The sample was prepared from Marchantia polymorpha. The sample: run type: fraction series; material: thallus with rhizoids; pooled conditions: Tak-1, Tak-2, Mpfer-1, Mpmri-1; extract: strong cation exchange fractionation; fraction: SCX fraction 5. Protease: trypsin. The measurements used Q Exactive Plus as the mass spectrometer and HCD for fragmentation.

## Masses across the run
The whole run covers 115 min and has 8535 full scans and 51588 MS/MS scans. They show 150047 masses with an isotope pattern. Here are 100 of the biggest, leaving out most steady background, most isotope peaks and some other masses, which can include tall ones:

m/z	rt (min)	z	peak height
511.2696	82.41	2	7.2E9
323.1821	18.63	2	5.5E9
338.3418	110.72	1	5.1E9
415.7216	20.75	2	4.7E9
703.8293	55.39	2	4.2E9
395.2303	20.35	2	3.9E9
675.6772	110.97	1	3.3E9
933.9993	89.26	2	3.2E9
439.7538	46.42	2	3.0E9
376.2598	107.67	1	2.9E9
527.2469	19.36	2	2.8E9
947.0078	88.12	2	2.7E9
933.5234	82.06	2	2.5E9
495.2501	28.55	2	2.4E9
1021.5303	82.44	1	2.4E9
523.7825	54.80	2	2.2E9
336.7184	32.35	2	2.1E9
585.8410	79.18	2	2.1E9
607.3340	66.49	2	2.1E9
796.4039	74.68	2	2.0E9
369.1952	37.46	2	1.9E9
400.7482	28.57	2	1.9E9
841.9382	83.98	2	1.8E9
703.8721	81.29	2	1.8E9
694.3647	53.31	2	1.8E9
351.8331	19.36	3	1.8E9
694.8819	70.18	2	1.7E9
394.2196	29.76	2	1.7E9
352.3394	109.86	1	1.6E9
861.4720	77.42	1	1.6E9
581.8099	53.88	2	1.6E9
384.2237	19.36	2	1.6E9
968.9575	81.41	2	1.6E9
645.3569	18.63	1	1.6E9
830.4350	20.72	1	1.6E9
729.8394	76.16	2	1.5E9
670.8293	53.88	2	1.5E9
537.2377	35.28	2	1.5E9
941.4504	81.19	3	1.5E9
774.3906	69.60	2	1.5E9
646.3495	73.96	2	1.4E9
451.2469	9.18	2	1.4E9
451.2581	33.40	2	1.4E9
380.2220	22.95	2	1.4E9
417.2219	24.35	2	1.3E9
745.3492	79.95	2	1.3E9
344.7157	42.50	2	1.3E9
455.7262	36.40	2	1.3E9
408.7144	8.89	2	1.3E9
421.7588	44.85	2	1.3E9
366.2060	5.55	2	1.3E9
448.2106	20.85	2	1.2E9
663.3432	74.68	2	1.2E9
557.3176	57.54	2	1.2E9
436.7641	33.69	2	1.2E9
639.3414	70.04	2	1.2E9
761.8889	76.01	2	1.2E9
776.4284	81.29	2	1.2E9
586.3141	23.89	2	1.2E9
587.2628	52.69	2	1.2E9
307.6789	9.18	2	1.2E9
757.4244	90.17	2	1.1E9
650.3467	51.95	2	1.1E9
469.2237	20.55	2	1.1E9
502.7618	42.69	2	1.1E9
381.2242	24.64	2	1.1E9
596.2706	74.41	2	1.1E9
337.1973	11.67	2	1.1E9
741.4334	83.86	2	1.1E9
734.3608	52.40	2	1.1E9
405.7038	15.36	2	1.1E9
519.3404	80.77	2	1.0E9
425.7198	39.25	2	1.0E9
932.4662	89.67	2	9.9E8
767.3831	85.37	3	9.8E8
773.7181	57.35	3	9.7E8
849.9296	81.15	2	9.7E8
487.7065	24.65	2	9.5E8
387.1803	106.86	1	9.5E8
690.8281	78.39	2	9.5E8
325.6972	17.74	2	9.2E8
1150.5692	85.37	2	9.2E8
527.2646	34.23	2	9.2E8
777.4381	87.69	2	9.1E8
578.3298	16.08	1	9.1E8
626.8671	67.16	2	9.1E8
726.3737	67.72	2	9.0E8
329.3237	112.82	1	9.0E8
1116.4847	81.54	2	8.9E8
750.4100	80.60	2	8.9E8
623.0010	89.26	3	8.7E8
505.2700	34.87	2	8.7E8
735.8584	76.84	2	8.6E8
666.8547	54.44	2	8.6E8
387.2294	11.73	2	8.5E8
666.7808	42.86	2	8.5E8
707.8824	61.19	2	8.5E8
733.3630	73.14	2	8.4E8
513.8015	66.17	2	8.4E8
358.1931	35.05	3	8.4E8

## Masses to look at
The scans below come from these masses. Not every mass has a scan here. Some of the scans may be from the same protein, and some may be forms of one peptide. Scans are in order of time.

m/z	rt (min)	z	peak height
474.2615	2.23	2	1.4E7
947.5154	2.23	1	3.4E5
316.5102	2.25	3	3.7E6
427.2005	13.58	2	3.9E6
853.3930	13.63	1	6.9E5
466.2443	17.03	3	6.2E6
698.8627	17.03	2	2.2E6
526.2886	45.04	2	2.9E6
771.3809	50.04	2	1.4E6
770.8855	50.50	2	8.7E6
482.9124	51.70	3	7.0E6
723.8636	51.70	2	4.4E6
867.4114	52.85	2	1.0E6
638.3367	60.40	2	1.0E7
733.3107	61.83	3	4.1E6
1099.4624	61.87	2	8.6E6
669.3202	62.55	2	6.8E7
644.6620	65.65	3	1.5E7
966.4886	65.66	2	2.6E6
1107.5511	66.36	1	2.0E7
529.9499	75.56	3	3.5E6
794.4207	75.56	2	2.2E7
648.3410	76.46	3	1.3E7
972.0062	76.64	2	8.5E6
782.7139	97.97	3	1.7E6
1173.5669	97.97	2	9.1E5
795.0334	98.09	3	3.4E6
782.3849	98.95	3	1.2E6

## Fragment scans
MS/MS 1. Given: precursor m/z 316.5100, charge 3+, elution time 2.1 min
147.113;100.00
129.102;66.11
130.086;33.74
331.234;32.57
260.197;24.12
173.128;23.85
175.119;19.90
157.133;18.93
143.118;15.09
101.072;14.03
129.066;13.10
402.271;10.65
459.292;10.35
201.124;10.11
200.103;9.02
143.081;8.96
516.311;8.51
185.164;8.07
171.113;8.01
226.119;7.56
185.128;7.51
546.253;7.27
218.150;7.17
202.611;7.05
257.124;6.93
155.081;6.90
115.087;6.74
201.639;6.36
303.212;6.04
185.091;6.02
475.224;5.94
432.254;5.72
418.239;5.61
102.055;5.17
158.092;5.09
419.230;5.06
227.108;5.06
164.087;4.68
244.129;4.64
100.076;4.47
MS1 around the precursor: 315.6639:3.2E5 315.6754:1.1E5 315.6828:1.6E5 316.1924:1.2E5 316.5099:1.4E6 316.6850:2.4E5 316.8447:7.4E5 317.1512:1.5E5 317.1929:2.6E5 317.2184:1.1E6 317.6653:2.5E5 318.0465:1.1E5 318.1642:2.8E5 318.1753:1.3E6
Candidate: DKSTGGAAIK
Confidence: 0.99
Source protein: Uncharacterized protein (AXG93_4019s1090, A0A176WK63)
Matched peaks: 101.072 is GA-CO internal; 115.087 is AA-CO internal; 129.066 is GA internal; 129.102 is y1-H2O+; 130.086 is y1-NH3+; 143.081 is AA internal; 147.113 is y1+; 157.133 is AI-CO internal; 185.128 is AI internal; 200.103 is GAA internal; 201.639 is y4++; 226.119 is b2-H2O+; 244.129 is b2+; 257.124 is GGAA internal; 260.197 is y2+; 331.234 is y3+; 402.271 is y4+; 459.292 is y5+; 516.311 is y6+; 546.253 is b6+

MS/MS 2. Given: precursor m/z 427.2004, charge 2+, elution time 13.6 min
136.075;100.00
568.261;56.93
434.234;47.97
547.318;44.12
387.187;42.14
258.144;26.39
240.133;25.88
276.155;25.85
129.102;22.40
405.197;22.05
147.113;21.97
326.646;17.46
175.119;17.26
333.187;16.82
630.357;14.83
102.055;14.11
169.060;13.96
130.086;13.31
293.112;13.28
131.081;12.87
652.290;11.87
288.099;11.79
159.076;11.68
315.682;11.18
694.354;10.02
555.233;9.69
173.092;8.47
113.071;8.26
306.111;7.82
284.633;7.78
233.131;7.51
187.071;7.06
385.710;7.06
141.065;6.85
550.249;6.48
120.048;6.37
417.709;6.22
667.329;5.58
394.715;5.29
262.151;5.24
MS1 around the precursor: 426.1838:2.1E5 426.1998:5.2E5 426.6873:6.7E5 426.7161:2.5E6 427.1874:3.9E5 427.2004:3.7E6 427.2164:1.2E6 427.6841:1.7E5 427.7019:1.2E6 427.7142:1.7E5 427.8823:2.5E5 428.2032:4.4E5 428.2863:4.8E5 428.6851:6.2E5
Candidate: EGVYEEK
Confidence: 0.99
Source protein: Pectinesterase (AXG93_1154s1860, A0A176WRJ2)
Matched peaks: 102.055 is a1+; 129.102 is y1-H2O+; 130.086 is y1-NH3+; 136.075 is immonium Y; 147.113 is y1+; 159.076 is a2+; 169.060 is b2-H2O+; 187.071 is b2+; 258.144 is a3+; 276.155 is y2+; 284.633 is y4++; 293.112 is YE internal; 387.187 is y3-H2O+; 405.197 is y3+; 550.249 is y4-H2O+; 568.261 is y4+; 667.329 is y5+
Further peaks fit a co-eluting peptide: GTM[+15.9949]LTASR [z=2] - 175.119 is y1+; 262.151 is y2+; 306.111 is b3+; 333.187 is y3+; 434.234 is y4+; 547.318 is y5+; 694.354 is y6+

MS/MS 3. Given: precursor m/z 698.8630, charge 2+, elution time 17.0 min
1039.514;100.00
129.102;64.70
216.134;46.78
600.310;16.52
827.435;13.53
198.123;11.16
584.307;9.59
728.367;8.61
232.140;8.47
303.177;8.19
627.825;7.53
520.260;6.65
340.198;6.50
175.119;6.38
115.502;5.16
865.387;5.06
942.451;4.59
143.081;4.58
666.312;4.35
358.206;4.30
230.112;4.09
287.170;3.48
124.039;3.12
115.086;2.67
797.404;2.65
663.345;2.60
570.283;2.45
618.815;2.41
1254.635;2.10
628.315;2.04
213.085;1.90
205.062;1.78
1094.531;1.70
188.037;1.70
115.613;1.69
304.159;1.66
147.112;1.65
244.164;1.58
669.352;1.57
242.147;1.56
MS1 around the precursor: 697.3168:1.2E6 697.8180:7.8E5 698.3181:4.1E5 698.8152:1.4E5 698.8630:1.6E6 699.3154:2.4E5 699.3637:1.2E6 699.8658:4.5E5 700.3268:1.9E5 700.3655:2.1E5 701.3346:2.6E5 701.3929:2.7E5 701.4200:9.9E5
Candidate: AASKPDVQPAEQR
Confidence: 0.99
Source protein: Pectinesterase (AXG93_1154s1860, A0A176WRJ2)
Matched peaks: 115.086 is a2+; 143.081 is b2+; 175.119 is y1+; 198.123 is SK-H2O internal; 213.085 is PD internal; 216.134 is SK internal; 230.112 is b3+; 287.170 is ASK internal; 303.177 is y2+; 340.198 is b4-H2O+; 358.206 is b4+; 520.260 is y9++; 570.283 is b6+; 584.307 is y10++; 600.310 is y5+; 618.815 is y11-H2O++; 627.825 is y11++; 663.345 is y12++; 669.352 is b7+; 728.367 is y6+; 797.404 is b8+; 827.435 is y7+; 942.451 is y8+; 1039.514 is y9+; 1094.531 is b11+; 1254.635 is y11+

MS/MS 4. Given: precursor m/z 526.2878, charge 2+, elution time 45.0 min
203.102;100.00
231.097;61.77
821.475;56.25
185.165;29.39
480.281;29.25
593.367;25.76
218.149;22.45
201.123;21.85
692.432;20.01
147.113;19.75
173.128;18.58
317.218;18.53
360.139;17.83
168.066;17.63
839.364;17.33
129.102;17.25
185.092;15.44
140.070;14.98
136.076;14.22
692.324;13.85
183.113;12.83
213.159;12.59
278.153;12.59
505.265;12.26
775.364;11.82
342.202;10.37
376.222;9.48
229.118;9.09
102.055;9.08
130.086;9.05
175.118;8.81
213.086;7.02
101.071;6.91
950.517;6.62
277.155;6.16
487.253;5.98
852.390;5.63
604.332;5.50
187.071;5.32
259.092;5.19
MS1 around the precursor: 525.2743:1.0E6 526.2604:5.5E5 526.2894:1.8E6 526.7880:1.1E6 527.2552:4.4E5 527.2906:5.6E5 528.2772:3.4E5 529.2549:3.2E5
Candidate: TEEVIYVAK
Confidence: 0.99
Source protein: Pectinesterase (AXG93_1154s1860, A0A176WRJ2)
Matched peaks: 102.055 is immonium E; 129.102 is y1-H2O+; 130.086 is y1-NH3+; 136.076 is immonium Y; 147.113 is y1+; 185.165 is VI-CO internal; 201.123 is y2-NH3+; 203.102 is a2+; 213.086 is b2-H2O+; 213.159 is VI internal; 218.149 is y2+; 229.118 is EV internal; 231.097 is b2+; 259.092 is EE internal; 277.155 is IY internal; 317.218 is y3+; 342.202 is EVI internal; 360.139 is b3+; 376.222 is VIY internal; 480.281 is y4+; 505.265 is EVIY internal; 593.367 is y5+; 692.432 is y6+; 821.475 is y7+; 950.517 is y8+

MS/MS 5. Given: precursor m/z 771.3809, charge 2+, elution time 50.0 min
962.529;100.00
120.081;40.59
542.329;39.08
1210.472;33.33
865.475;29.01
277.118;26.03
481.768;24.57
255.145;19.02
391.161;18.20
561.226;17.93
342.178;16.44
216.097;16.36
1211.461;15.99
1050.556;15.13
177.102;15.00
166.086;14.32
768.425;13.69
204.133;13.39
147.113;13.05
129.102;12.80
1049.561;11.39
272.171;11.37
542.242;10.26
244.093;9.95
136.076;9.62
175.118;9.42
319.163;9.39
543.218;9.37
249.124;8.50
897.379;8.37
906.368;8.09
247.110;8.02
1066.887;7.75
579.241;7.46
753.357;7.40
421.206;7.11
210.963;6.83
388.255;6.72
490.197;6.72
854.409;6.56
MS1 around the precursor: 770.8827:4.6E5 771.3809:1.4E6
Candidate: FENTSPPPEPGAIGK selected as M+1
Confidence: 0.90
Source protein: Pectinesterase (AXG93_1154s1860, A0A176WRJ2)
Matched peaks: 120.081 is immonium F; 129.102 is y1-H2O+; 147.113 is y1+; 204.133 is y2+; 216.097 is NT internal; 244.093 is EN internal; 249.124 is a2+; 277.118 is b2+; 388.255 is y4+; 391.161 is b3+; 421.206 is PPPE internal; 481.768 is y10++; 542.329 is y6+; 561.226 is b5-H2O+; 579.241 is b5+; 768.425 is y8+; 865.475 is y9+; 962.529 is y10+; 1049.561 is y11+; 1050.556 is y11+ 13C

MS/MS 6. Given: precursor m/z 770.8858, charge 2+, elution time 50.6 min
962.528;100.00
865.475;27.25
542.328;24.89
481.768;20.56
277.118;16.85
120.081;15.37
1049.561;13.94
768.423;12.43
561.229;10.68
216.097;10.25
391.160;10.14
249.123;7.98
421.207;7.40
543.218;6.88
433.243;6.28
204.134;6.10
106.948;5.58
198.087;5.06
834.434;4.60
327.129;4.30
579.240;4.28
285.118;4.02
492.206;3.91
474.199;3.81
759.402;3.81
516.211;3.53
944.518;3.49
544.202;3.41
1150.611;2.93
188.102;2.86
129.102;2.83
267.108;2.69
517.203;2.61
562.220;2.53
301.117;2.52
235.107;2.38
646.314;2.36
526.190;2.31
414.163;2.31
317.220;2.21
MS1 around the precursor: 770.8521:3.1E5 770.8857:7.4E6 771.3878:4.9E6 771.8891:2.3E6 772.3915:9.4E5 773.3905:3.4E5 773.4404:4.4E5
Candidate: FENTSPPPEPGAIGK
Confidence: 0.99
Source protein: Pectinesterase (AXG93_1154s1860, A0A176WRJ2)
Matched peaks: 120.081 is immonium F; 129.102 is y1-H2O+; 188.102 is NT-CO internal; 198.087 is NT-H2O internal; 204.134 is y2+; 216.097 is NT internal; 249.123 is a2+; 277.118 is b2+; 317.220 is y3+; 391.160 is b3+; 421.207 is PPPE internal; 433.243 is y9++; 474.199 is b4-H2O+; 481.768 is y10++; 492.206 is b4+; 542.328 is y6+; 561.229 is b5-H2O+; 579.240 is b5+; 768.423 is y8+; 865.475 is y9+; 944.518 is y10-H2O+; 962.528 is y10+; 1049.561 is y11+; 1150.611 is y12+

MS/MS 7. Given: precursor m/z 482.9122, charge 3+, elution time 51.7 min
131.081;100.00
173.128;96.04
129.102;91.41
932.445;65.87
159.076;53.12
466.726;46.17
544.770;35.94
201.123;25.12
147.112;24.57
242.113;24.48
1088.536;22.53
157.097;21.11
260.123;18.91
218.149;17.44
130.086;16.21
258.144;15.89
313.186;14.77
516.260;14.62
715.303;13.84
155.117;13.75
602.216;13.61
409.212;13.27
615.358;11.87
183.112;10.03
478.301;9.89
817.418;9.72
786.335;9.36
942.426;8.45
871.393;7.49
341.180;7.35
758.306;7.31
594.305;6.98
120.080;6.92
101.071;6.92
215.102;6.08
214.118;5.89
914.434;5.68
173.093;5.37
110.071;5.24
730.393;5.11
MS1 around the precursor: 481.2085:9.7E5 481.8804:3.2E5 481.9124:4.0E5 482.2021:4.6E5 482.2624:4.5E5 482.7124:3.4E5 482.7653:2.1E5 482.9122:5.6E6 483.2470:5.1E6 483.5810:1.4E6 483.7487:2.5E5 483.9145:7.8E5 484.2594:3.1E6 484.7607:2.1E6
Candidate: SATVGVN[+0.9840]SDHFIAK
Confidence: 0.99
Source protein: Pectinesterase (AXG93_1154s1860, A0A176WRJ2)
Matched peaks: 110.071 is immonium H; 120.080 is immonium F; 129.102 is y1-H2O+; 130.086 is y1-NH3+; 131.081 is a2+; 147.112 is y1+; 157.097 is VG internal; 159.076 is b2+; 173.093 is AT internal; 201.123 is y2-NH3+; 215.102 is VN[+0.9840] internal; 218.149 is y2+; 242.113 is b3-H2O+; 258.144 is TVG internal; 260.123 is b3+; 341.180 is b4-H2O+; 409.212 is y7++; 466.726 is y8++; 478.301 is y4+; 516.260 is y9++; 544.770 is y10++; 594.305 is y11++; 615.358 is y5+; 817.418 is y7+; 914.434 is y8-H2O+; 932.445 is y8+; 1088.536 is y10+

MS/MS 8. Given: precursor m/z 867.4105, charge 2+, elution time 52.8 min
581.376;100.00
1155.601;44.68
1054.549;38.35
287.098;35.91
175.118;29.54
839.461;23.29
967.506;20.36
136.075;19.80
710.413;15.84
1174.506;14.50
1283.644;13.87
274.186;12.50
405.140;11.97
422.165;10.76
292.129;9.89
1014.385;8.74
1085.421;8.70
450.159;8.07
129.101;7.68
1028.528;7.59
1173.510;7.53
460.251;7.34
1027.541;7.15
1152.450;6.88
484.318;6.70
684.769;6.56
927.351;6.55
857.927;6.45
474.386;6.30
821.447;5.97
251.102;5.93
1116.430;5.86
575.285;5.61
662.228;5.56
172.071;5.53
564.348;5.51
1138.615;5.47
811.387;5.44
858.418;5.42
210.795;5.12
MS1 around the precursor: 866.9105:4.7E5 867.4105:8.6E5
Candidate: unknown

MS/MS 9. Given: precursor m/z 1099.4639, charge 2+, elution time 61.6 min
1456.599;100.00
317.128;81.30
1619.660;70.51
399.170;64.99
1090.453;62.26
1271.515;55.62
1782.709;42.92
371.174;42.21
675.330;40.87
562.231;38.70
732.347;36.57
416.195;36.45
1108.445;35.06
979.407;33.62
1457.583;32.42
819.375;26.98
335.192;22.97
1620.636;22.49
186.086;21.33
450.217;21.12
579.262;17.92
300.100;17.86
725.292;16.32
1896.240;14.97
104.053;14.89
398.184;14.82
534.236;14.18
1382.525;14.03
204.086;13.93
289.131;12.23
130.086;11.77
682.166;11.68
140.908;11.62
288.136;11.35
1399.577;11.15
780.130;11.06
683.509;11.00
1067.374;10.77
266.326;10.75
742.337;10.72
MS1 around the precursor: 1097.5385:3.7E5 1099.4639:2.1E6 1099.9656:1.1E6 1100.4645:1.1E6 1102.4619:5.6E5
Candidate: QGMVYYGQYEC[+57.0215]SGPGADTSK
Confidence: 0.99
Source protein: Pectinesterase (AXG93_1154s1860, A0A176WRJ2)
Matched peaks: 104.053 is immonium M; 130.086 is y1-NH3+; 186.086 is b2+; 288.136 is GMV internal; 289.131 is a3+; 300.100 is b3-NH3+; 317.128 is b3+; 335.192 is y3+; 398.184 is b4-H2O+; 399.170 is b4-NH3+; 416.195 is b4+; 450.217 is y4+; 562.231 is b5-NH3+; 579.262 is b5+; 675.330 is y7+; 725.292 is b6-NH3+; 732.347 is y8+; 819.375 is y9+; 979.407 is y10+; 1090.453 is b9+; 1108.445 is y11+; 1271.515 is y12+; 1399.577 is y13+; 1456.599 is y14+; 1619.660 is y15+; 1620.636 is b14+; 1782.709 is y16+

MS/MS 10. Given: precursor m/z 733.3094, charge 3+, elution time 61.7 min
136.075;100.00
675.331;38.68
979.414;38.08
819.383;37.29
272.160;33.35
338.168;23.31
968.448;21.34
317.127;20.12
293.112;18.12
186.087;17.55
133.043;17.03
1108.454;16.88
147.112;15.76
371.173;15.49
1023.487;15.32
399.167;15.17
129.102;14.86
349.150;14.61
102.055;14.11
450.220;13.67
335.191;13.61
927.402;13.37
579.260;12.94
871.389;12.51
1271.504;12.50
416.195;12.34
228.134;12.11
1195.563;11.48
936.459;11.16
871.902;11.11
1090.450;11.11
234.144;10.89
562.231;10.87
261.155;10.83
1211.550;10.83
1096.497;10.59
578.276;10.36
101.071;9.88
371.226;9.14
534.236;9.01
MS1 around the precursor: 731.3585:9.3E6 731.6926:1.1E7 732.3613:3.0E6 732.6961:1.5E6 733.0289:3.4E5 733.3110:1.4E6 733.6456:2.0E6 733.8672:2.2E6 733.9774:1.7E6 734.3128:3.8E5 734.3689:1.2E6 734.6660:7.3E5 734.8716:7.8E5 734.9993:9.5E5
The same neutral mass as scan 9, in a different charge state and at about the same time. The peaks in common include scan 9's b4+, b5+, y3+, y4+, y7+, y9+, y10+ and y11+.
Candidate: QGMVYYGQYEC[+57.0215]SGPGADTSK
Confidence: 0.99
Source protein: Pectinesterase (AXG93_1154s1860, A0A176WRJ2)
Matched peaks: 101.071 is a1+; 102.055 is immonium E; 129.102 is y1-H2O+; 133.043 is immonium C(cam); 136.075 is immonium Y; 147.112 is y1+; 186.087 is b2+; 234.144 is y2+; 293.112 is YE internal; 317.127 is b3+; 335.191 is y3+; 338.168 is y7++; 349.150 is YGQ internal; 399.167 is b4-NH3+; 416.195 is b4+; 450.220 is y4+; 562.231 is b5-NH3+; 578.276 is y6+; 579.260 is b5+; 675.331 is y7+; 819.383 is y9+; 927.402 is b8+; 979.414 is y10+; 1108.454 is y11+

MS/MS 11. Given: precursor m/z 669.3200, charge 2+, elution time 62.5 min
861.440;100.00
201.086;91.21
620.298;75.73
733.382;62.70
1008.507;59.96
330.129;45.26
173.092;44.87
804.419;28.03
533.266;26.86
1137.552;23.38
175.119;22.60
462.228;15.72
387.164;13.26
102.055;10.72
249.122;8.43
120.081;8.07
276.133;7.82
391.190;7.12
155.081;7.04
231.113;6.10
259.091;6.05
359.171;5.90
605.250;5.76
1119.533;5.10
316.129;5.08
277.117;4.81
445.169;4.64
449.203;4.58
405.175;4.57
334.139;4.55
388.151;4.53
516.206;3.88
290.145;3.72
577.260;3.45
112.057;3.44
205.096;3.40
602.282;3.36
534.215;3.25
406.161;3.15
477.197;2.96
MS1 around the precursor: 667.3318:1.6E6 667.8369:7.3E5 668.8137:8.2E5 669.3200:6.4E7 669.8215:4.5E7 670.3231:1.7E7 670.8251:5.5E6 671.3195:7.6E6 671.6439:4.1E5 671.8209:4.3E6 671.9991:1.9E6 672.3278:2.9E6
Candidate: AEEFGALSAATDR
Confidence: 0.99
Source protein: Uncharacterized protein (AXG93_4019s1090, A0A176WK63)
Matched peaks: 102.055 is immonium E; 120.081 is immonium F; 173.092 is a2+; 175.119 is y1+; 201.086 is b2+; 205.096 is FG internal; 249.122 is EF-CO internal; 259.091 is EE internal; 276.133 is FGA internal; 277.117 is EF internal; 290.145 is y2+; 316.129 is EFG-H2O internal; 330.129 is b3+; 334.139 is EFG internal; 388.151 is EEF-H2O internal; 391.190 is y3+; 405.175 is EFGA internal; 406.161 is EEF internal; 449.203 is a4+; 462.228 is y4+; 477.197 is b4+; 516.206 is b5-H2O+; 533.266 is y5+; 534.215 is b5+; 577.260 is a6+; 602.282 is y6-H2O+; 605.250 is b6+; 620.298 is y6+; 733.382 is y7+; 804.419 is y8+; 861.440 is y9+; 1008.507 is y10+; 1119.533 is y11-H2O+; 1137.552 is y11+

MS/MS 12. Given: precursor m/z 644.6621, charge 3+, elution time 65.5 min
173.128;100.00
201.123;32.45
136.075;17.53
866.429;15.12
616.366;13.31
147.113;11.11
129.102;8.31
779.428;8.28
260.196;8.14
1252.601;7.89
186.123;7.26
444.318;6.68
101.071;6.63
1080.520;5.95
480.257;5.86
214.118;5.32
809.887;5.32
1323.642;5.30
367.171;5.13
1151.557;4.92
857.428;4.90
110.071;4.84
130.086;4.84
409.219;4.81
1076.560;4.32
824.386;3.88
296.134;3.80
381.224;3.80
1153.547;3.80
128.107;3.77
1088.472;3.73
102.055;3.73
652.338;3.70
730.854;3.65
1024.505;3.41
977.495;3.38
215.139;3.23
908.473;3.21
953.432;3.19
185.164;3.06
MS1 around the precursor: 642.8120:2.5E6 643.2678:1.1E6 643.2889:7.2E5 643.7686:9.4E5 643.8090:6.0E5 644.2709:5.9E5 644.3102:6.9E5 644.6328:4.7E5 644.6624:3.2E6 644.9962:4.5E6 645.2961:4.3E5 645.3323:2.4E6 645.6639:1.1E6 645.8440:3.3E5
Candidate: TVITGHATAGDEYGDALLK
Confidence: 0.99
Source protein: Pectinesterase (AXG93_1154s1860, A0A176WRJ2)
Matched peaks: 102.055 is immonium E; 110.071 is immonium H; 129.102 is y1-H2O+; 130.086 is y1-NH3+; 136.075 is immonium Y; 147.113 is y1+; 173.128 is a2+; 201.123 is b2+; 215.139 is IT internal; 260.196 is y2+; 296.134 is TGH internal; 367.171 is TGHA internal; 409.219 is ITGH internal; 444.318 is y4+; 616.366 is y6+; 730.854 is y14++; 779.428 is y7+; 809.887 is y16++; 857.428 is y17-H2O++; 866.429 is y17++; 908.473 is y8+; 1024.505 is b11+; 1080.520 is y10+; 1151.557 is y11+; 1153.547 is b12+; 1252.601 is y12+; 1323.642 is y13+

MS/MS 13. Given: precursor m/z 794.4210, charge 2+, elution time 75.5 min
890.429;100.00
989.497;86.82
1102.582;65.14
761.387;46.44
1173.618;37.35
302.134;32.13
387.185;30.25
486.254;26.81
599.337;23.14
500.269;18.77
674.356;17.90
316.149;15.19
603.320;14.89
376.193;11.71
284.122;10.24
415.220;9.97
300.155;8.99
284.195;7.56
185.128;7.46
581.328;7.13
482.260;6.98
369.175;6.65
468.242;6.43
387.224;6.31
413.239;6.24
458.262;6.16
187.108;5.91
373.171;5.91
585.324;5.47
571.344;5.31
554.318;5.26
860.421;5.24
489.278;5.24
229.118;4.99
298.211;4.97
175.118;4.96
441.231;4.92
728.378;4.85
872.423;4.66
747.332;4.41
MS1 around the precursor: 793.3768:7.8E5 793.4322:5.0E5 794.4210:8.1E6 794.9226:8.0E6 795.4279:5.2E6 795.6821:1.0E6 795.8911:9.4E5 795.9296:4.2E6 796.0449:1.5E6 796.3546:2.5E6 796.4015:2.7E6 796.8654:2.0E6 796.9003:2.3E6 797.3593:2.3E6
Candidate: VSDLALVESANINSR
Confidence: 0.99
Source protein: Dirigent protein (AXG93_1546s1000, A0A176WGJ8)
Matched peaks: 175.118 is y1+; 185.128 is LA internal; 187.108 is b2+; 229.118 is DL internal; 284.122 is b3-H2O+; 284.195 is ALV internal; 298.211 is LAL internal; 300.155 is DLA internal; 302.134 is b3+; 316.149 is SDL internal; 376.193 is y3+; 387.185 is SDLA internal; 387.224 is a4+; 413.239 is DLAL internal; 415.220 is b4+; 458.262 is a5+; 468.242 is b5-H2O+; 486.254 is b5+; 489.278 is y4+; 571.344 is a6+; 581.328 is b6-H2O+; 599.337 is b6+; 603.320 is y5+; 674.356 is y6+; 761.387 is y7+; 872.423 is y8-H2O+; 890.429 is y8+; 989.497 is y9+; 1102.582 is y10+; 1173.618 is y11+

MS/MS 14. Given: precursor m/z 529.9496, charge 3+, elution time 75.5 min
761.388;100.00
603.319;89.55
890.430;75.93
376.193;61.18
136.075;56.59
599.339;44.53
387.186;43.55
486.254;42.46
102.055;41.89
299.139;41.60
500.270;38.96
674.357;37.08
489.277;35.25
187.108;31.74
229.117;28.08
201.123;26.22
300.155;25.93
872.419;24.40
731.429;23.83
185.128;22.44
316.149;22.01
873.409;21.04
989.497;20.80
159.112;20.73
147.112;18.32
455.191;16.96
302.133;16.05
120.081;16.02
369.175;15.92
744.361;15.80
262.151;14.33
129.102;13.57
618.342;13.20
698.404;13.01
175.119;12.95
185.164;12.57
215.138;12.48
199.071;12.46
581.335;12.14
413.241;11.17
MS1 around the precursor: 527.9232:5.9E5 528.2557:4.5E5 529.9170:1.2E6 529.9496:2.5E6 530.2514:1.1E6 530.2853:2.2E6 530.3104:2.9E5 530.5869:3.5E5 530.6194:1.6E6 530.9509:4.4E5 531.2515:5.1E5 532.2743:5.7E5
Same neutral mass as scan 13, at another charge and at about the same time. The peaks in common include that scan's y1+, y3+, y4+, y5+, y6+, y7+, y8+ and y9+.
Candidate: VSDLALVESANINSR
Confidence: 0.99
Source protein: Dirigent protein (AXG93_1546s1000, A0A176WGJ8)
Matched peaks: 102.055 is immonium E; 159.112 is a2+; 175.119 is y1+; 185.128 is LA internal; 187.108 is b2+; 201.123 is DL-CO internal; 229.117 is DL internal; 262.151 is y2+; 300.155 is DLA internal; 302.133 is b3+; 316.149 is SDL internal; 376.193 is y3+; 387.186 is SDLA internal; 413.241 is DLAL internal; 486.254 is b5+; 489.277 is y4+; 599.339 is b6+; 603.319 is y5+; 674.357 is y6+; 698.404 is b7+; 744.361 is y7-NH3+; 761.388 is y7+; 872.419 is y8-H2O+; 873.409 is y8-NH3+; 890.430 is y8+; 989.497 is y9+

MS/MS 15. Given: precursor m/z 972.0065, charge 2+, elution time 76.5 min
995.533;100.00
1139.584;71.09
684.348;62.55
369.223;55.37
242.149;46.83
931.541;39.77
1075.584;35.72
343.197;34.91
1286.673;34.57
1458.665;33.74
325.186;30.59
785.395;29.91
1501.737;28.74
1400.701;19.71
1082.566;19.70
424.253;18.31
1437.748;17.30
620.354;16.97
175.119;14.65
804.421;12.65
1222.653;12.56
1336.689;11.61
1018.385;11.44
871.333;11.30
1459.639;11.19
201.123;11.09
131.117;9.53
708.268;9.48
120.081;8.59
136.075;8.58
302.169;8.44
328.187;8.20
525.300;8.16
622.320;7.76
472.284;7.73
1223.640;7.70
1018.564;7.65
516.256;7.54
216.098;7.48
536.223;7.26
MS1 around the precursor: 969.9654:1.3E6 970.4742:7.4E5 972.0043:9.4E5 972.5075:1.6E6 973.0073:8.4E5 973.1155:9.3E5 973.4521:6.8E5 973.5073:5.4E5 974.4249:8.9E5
Candidate: LQTVTNFGSPITPAM[+15.9949]PPR
Confidence: 0.99
Source protein: Dirigent protein (AXG93_1546s1000, A0A176WGJ8)
Matched peaks: 120.081 is immonium F; 175.119 is y1+; 201.123 is TV internal; 216.098 is TN internal; 242.149 is b2+; 302.169 is TVT internal; 325.186 is b3-H2O+; 343.197 is b3+; 369.223 is y3+; 424.253 is b4-H2O+; 516.256 is y4+; 525.300 is b5-H2O+; 620.354 is y6-CH4SO+; 684.348 is y6+; 785.395 is y7+; 804.421 is b7+; 995.533 is y9+; 1018.564 is y10-CH4SO+; 1075.584 is y11-CH4SO+; 1082.566 is y10+; 1139.584 is y11+; 1222.653 is y12-CH4SO+; 1336.689 is y13-CH4SO+; 1400.701 is y13+; 1437.748 is y14-CH4SO+; 1501.737 is y14+

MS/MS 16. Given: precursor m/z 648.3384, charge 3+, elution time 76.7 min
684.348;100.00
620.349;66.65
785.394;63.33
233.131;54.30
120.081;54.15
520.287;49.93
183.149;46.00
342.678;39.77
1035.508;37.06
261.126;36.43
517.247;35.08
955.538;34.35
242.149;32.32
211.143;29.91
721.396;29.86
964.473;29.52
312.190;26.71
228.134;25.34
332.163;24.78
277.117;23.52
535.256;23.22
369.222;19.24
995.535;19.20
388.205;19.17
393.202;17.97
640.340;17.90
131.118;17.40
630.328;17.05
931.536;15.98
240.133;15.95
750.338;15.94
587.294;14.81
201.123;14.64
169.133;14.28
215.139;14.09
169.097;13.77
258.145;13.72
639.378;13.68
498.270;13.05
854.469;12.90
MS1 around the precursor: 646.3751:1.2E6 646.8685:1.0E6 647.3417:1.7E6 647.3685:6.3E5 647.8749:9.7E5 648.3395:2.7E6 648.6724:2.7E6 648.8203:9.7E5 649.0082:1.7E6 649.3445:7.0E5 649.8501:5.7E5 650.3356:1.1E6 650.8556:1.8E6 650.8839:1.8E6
Same neutral mass as scan 15, at another charge and at about the same time. The peaks in common include scan 15's b2+, y3+, y6+, y7+ and y9+.
Candidate: LQTVTNFGSPITPAM[+15.9949]PPR
Confidence: 0.90
Source protein: Dirigent protein (AXG93_1546s1000, A0A176WGJ8)
Matched peaks: 120.081 is immonium F; 242.149 is b2+; 312.190 is PIT internal; 342.678 is y6++; 369.222 is y3+; 393.202 is y7++; 498.270 is y9++; 587.294 is y5+; 620.349 is y6-CH4SO+; 684.348 is y6+; 721.396 is y7-CH4SO+; 785.394 is y7+; 931.536 is y9-CH4SO+; 995.535 is y9+

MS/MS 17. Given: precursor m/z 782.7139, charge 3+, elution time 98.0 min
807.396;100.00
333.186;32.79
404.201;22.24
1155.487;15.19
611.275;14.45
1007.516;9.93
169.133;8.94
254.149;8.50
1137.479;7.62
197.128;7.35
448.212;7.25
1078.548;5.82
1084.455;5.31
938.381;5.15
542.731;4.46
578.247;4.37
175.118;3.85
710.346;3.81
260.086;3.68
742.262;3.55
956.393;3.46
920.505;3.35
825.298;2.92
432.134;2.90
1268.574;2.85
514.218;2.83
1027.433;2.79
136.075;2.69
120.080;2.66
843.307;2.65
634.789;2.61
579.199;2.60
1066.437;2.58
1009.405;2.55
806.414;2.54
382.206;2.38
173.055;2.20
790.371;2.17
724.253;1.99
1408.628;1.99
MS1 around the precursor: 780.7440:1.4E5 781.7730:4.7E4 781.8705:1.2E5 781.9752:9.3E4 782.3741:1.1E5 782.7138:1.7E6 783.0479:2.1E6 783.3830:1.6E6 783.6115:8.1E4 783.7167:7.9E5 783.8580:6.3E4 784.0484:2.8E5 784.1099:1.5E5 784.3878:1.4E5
Candidate: DGSGDFYTIAGALASIPVYN[+0.9840]SAR
Confidence: 0.99
Source protein: Pectinesterase (AXG93_1154s1860, A0A176WRJ2)
Matched peaks: 120.080 is immonium F; 136.075 is immonium Y; 169.133 is PV-CO internal; 173.055 is b2+; 175.118 is y1+; 197.128 is PV internal; 260.086 is b3+; 333.186 is y3+; 404.201 is y7++; 432.134 is b5+; 448.212 is y4+; 579.199 is b6+; 611.275 is y5+; 710.346 is y6+; 724.253 is b7-H2O+; 742.262 is b7+; 790.371 is y7-NH3+; 807.396 is y7+; 825.298 is b8-H2O+; 843.307 is b8+; 938.381 is b9-H2O+; 956.393 is b9+; 1007.516 is y9+; 1027.433 is b10+; 1066.437 is b11-H2O+; 1078.548 is y10+; 1084.455 is b11+; 1137.479 is b12-H2O+; 1155.487 is b12+; 1268.574 is b13+; 1408.628 is b15-H2O+

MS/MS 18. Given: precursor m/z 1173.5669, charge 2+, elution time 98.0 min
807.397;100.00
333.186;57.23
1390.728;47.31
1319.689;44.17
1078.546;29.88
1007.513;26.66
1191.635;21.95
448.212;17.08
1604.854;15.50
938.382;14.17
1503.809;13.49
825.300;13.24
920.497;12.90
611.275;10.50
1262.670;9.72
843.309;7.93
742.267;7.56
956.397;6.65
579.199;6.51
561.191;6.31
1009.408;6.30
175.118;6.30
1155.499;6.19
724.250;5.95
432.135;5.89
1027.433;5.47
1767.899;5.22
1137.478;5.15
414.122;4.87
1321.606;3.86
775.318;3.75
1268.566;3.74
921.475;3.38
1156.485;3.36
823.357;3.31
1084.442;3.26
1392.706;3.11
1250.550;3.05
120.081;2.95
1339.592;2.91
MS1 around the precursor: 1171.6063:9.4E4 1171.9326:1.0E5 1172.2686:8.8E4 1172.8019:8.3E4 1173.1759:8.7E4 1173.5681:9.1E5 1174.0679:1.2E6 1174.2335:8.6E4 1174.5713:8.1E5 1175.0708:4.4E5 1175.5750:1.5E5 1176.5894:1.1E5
The same neutral mass as scan 17, in a different charge state and at about the same time. Shared peaks include scan 17's b13+, y1+, y3+, y4+, y5+, y7+, y9+ and y10+.
Candidate: DGSGDFYTIAGALASIPVYN[+0.9840]SAR
Confidence: 0.99
Source protein: Pectinesterase (AXG93_1154s1860, A0A176WRJ2)
Matched peaks: 120.081 is immonium F; 175.118 is y1+; 333.186 is y3+; 414.122 is b5-H2O+; 432.135 is b5+; 448.212 is y4+; 561.191 is b6-H2O+; 579.199 is b6+; 611.275 is y5+; 724.250 is b7-H2O+; 742.267 is b7+; 807.397 is y7+; 825.300 is b8-H2O+; 843.309 is b8+; 938.382 is b9-H2O+; 956.397 is b9+; 1007.513 is y9+; 1009.408 is b10-H2O+; 1027.433 is b10+; 1078.546 is y10+; 1084.442 is b11+; 1137.478 is b12-H2O+; 1155.499 is b12+; 1191.635 is y11+; 1250.550 is b13-H2O+; 1262.670 is y12+; 1268.566 is b13+; 1319.689 is y13+; 1321.606 is b14-H2O+; 1390.728 is y14+; 1503.809 is y15+; 1604.854 is y16+; 1767.899 is y17+

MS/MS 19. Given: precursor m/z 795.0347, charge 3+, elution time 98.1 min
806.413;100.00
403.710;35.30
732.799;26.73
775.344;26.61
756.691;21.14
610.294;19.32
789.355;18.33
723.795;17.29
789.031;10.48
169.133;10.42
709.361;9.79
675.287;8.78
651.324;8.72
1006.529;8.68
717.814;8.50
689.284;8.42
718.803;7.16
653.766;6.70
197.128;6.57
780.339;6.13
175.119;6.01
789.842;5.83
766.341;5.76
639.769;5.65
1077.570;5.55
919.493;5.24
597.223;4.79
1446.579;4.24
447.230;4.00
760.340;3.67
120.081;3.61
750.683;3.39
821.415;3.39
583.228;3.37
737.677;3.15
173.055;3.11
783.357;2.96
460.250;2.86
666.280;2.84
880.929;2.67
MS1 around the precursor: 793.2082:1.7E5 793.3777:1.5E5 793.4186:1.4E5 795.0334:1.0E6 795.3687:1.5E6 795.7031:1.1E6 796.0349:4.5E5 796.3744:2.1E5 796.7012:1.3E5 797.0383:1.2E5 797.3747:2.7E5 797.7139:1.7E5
Candidate: DGSGDFYTIAGALASIPVYNSAR with a calcium ion in place of two protons (+37.947 Da) (unlocalised)
Confidence: 0.40
Source protein: Pectinesterase (AXG93_1154s1860, A0A176WRJ2), if the peptide is right
Matched peaks: 120.081 is immonium F; 169.133 is PV-CO internal; 173.055 is b2+; 175.119 is y1+; 197.128 is PV internal; 403.710 is y7++; 447.230 is y4+; 460.250 is y8++; 610.294 is y5+; 709.361 is y6+; 756.691 is y22+++; 789.031 is parent-H2O+++; 789.355 is parent-NH3+++; 806.413 is y7+; 919.493 is y8+; 1006.529 is y9+; 1077.570 is y10+; 1446.579 is b15-H2O+

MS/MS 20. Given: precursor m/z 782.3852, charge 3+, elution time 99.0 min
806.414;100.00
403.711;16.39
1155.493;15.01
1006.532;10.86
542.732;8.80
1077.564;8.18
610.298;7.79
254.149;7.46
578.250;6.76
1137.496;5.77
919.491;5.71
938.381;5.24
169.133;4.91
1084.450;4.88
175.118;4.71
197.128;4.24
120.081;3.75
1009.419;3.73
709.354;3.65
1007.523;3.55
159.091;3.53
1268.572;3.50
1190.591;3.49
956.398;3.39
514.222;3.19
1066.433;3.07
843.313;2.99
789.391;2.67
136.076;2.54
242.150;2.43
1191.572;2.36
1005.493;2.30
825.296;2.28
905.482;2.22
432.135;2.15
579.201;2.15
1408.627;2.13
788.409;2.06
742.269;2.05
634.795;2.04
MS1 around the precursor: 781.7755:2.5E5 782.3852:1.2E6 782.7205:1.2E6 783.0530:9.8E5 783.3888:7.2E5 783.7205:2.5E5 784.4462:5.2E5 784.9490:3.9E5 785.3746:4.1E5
Against scan 18, this peptide measures about 0.99 Da lighter. Recurring here: that scan's b6+, b7+, b8+, b9+, b11+, b12+, b13+ and y1+. Moved by the same mass: that scan's y5+ to 610.298, y7+ to 806.414, y9+ to 1006.532, y10+ to 1077.564.
Candidate: DGSGDFYTIAGALASIPVYNSAR
Confidence: 0.99
Source protein: Pectinesterase (AXG93_1154s1860, A0A176WRJ2)
Matched peaks: 120.081 is immonium F; 136.076 is immonium Y; 169.133 is PV-CO internal; 175.118 is y1+; 197.128 is PV internal; 242.150 is IAG internal; 403.711 is y7++; 432.135 is b5+; 579.201 is b6+; 610.298 is y5+; 709.354 is y6+; 742.269 is b7+; 788.409 is y7-H2O+; 789.391 is y7-NH3+; 806.414 is y7+; 825.296 is b8-H2O+; 843.313 is b8+; 919.491 is y8+; 938.381 is b9-H2O+; 956.398 is b9+; 1006.532 is y9+; 1009.419 is b10-H2O+; 1066.433 is b11-H2O+; 1077.564 is y10+; 1084.450 is b11+; 1137.496 is b12-H2O+; 1155.493 is b12+; 1268.572 is b13+; 1408.627 is b15-H2O+

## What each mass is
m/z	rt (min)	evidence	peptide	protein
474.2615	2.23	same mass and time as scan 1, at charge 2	DKSTGGAAIK	Uncharacterized protein (A0A176WK63)
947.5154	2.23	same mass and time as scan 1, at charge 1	DKSTGGAAIK	Uncharacterized protein (A0A176WK63)
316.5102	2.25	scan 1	DKSTGGAAIK	Uncharacterized protein (A0A176WK63)
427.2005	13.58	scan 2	EGVYEEK	Pectinesterase (A0A176WRJ2)
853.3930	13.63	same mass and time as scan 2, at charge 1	EGVYEEK	Pectinesterase (A0A176WRJ2)
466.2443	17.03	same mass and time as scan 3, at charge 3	AASKPDVQPAEQR	Pectinesterase (A0A176WRJ2)
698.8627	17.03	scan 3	AASKPDVQPAEQR	Pectinesterase (A0A176WRJ2)
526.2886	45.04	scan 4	TEEVIYVAK	Pectinesterase (A0A176WRJ2)
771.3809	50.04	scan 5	FENTSPPPEPGAIGK selected as M+1	Pectinesterase (A0A176WRJ2)
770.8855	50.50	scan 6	FENTSPPPEPGAIGK	Pectinesterase (A0A176WRJ2)
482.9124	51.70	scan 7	SATVGVN[+0.9840]SDHFIAK	Pectinesterase (A0A176WRJ2)
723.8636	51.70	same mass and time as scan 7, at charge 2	SATVGVN[+0.9840]SDHFIAK	Pectinesterase (A0A176WRJ2)
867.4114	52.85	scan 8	unassigned	-
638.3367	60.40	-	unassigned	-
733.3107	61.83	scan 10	QGMVYYGQYEC[+57.0215]SGPGADTSK	Pectinesterase (A0A176WRJ2)
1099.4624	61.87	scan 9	QGMVYYGQYEC[+57.0215]SGPGADTSK	Pectinesterase (A0A176WRJ2)
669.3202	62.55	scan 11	AEEFGALSAATDR	Uncharacterized protein (A0A176WK63)
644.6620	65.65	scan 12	TVITGHATAGDEYGDALLK	Pectinesterase (A0A176WRJ2)
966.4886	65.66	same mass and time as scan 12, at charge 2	TVITGHATAGDEYGDALLK	Pectinesterase (A0A176WRJ2)
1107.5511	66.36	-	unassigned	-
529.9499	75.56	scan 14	VSDLALVESANINSR	Dirigent protein (A0A176WGJ8)
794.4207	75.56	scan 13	VSDLALVESANINSR	Dirigent protein (A0A176WGJ8)
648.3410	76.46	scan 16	LQTVTNFGSPITPAM[+15.9949]PPR	Dirigent protein (A0A176WGJ8)
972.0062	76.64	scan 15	LQTVTNFGSPITPAM[+15.9949]PPR	Dirigent protein (A0A176WGJ8)
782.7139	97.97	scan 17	DGSGDFYTIAGALASIPVYN[+0.9840]SAR	Pectinesterase (A0A176WRJ2)
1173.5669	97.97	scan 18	DGSGDFYTIAGALASIPVYN[+0.9840]SAR	Pectinesterase (A0A176WRJ2)
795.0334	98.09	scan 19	DGSGDFYTIAGALASIPVYNSAR and a calcium ion in place of two protons (+37.947 Da), position not fixed by the fragments (only a guess)	Pectinesterase (A0A176WRJ2), if the peptide is right
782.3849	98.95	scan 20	DGSGDFYTIAGALASIPVYNSAR	Pectinesterase (A0A176WRJ2)

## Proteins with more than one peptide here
- Scans 1 and 11: 2 peptides of Uncharacterized protein (AXG93_4019s1090, A0A176WK63). These scans cover residues 116-125 and 167-179 of its 242 residues.
- Scans 2, 3, 4, 5, 6, 7, 9, 10, 12, 17, 18 and 20: 8 peptides of Pectinesterase (AXG93_1154s1860, A0A176WRJ2). These scans cover residues 87-99, 107-138, 145-151, 171-189, 193-206, 210-224 and 358-377 of its 413 residues. Scan 19 may belong here too.
- Scans 13, 14, 15 and 16: 2 peptides of Dirigent protein (AXG93_1546s1000, A0A176WGJ8). These scans cover residues 174-188 and 195-212 of its 296 residues.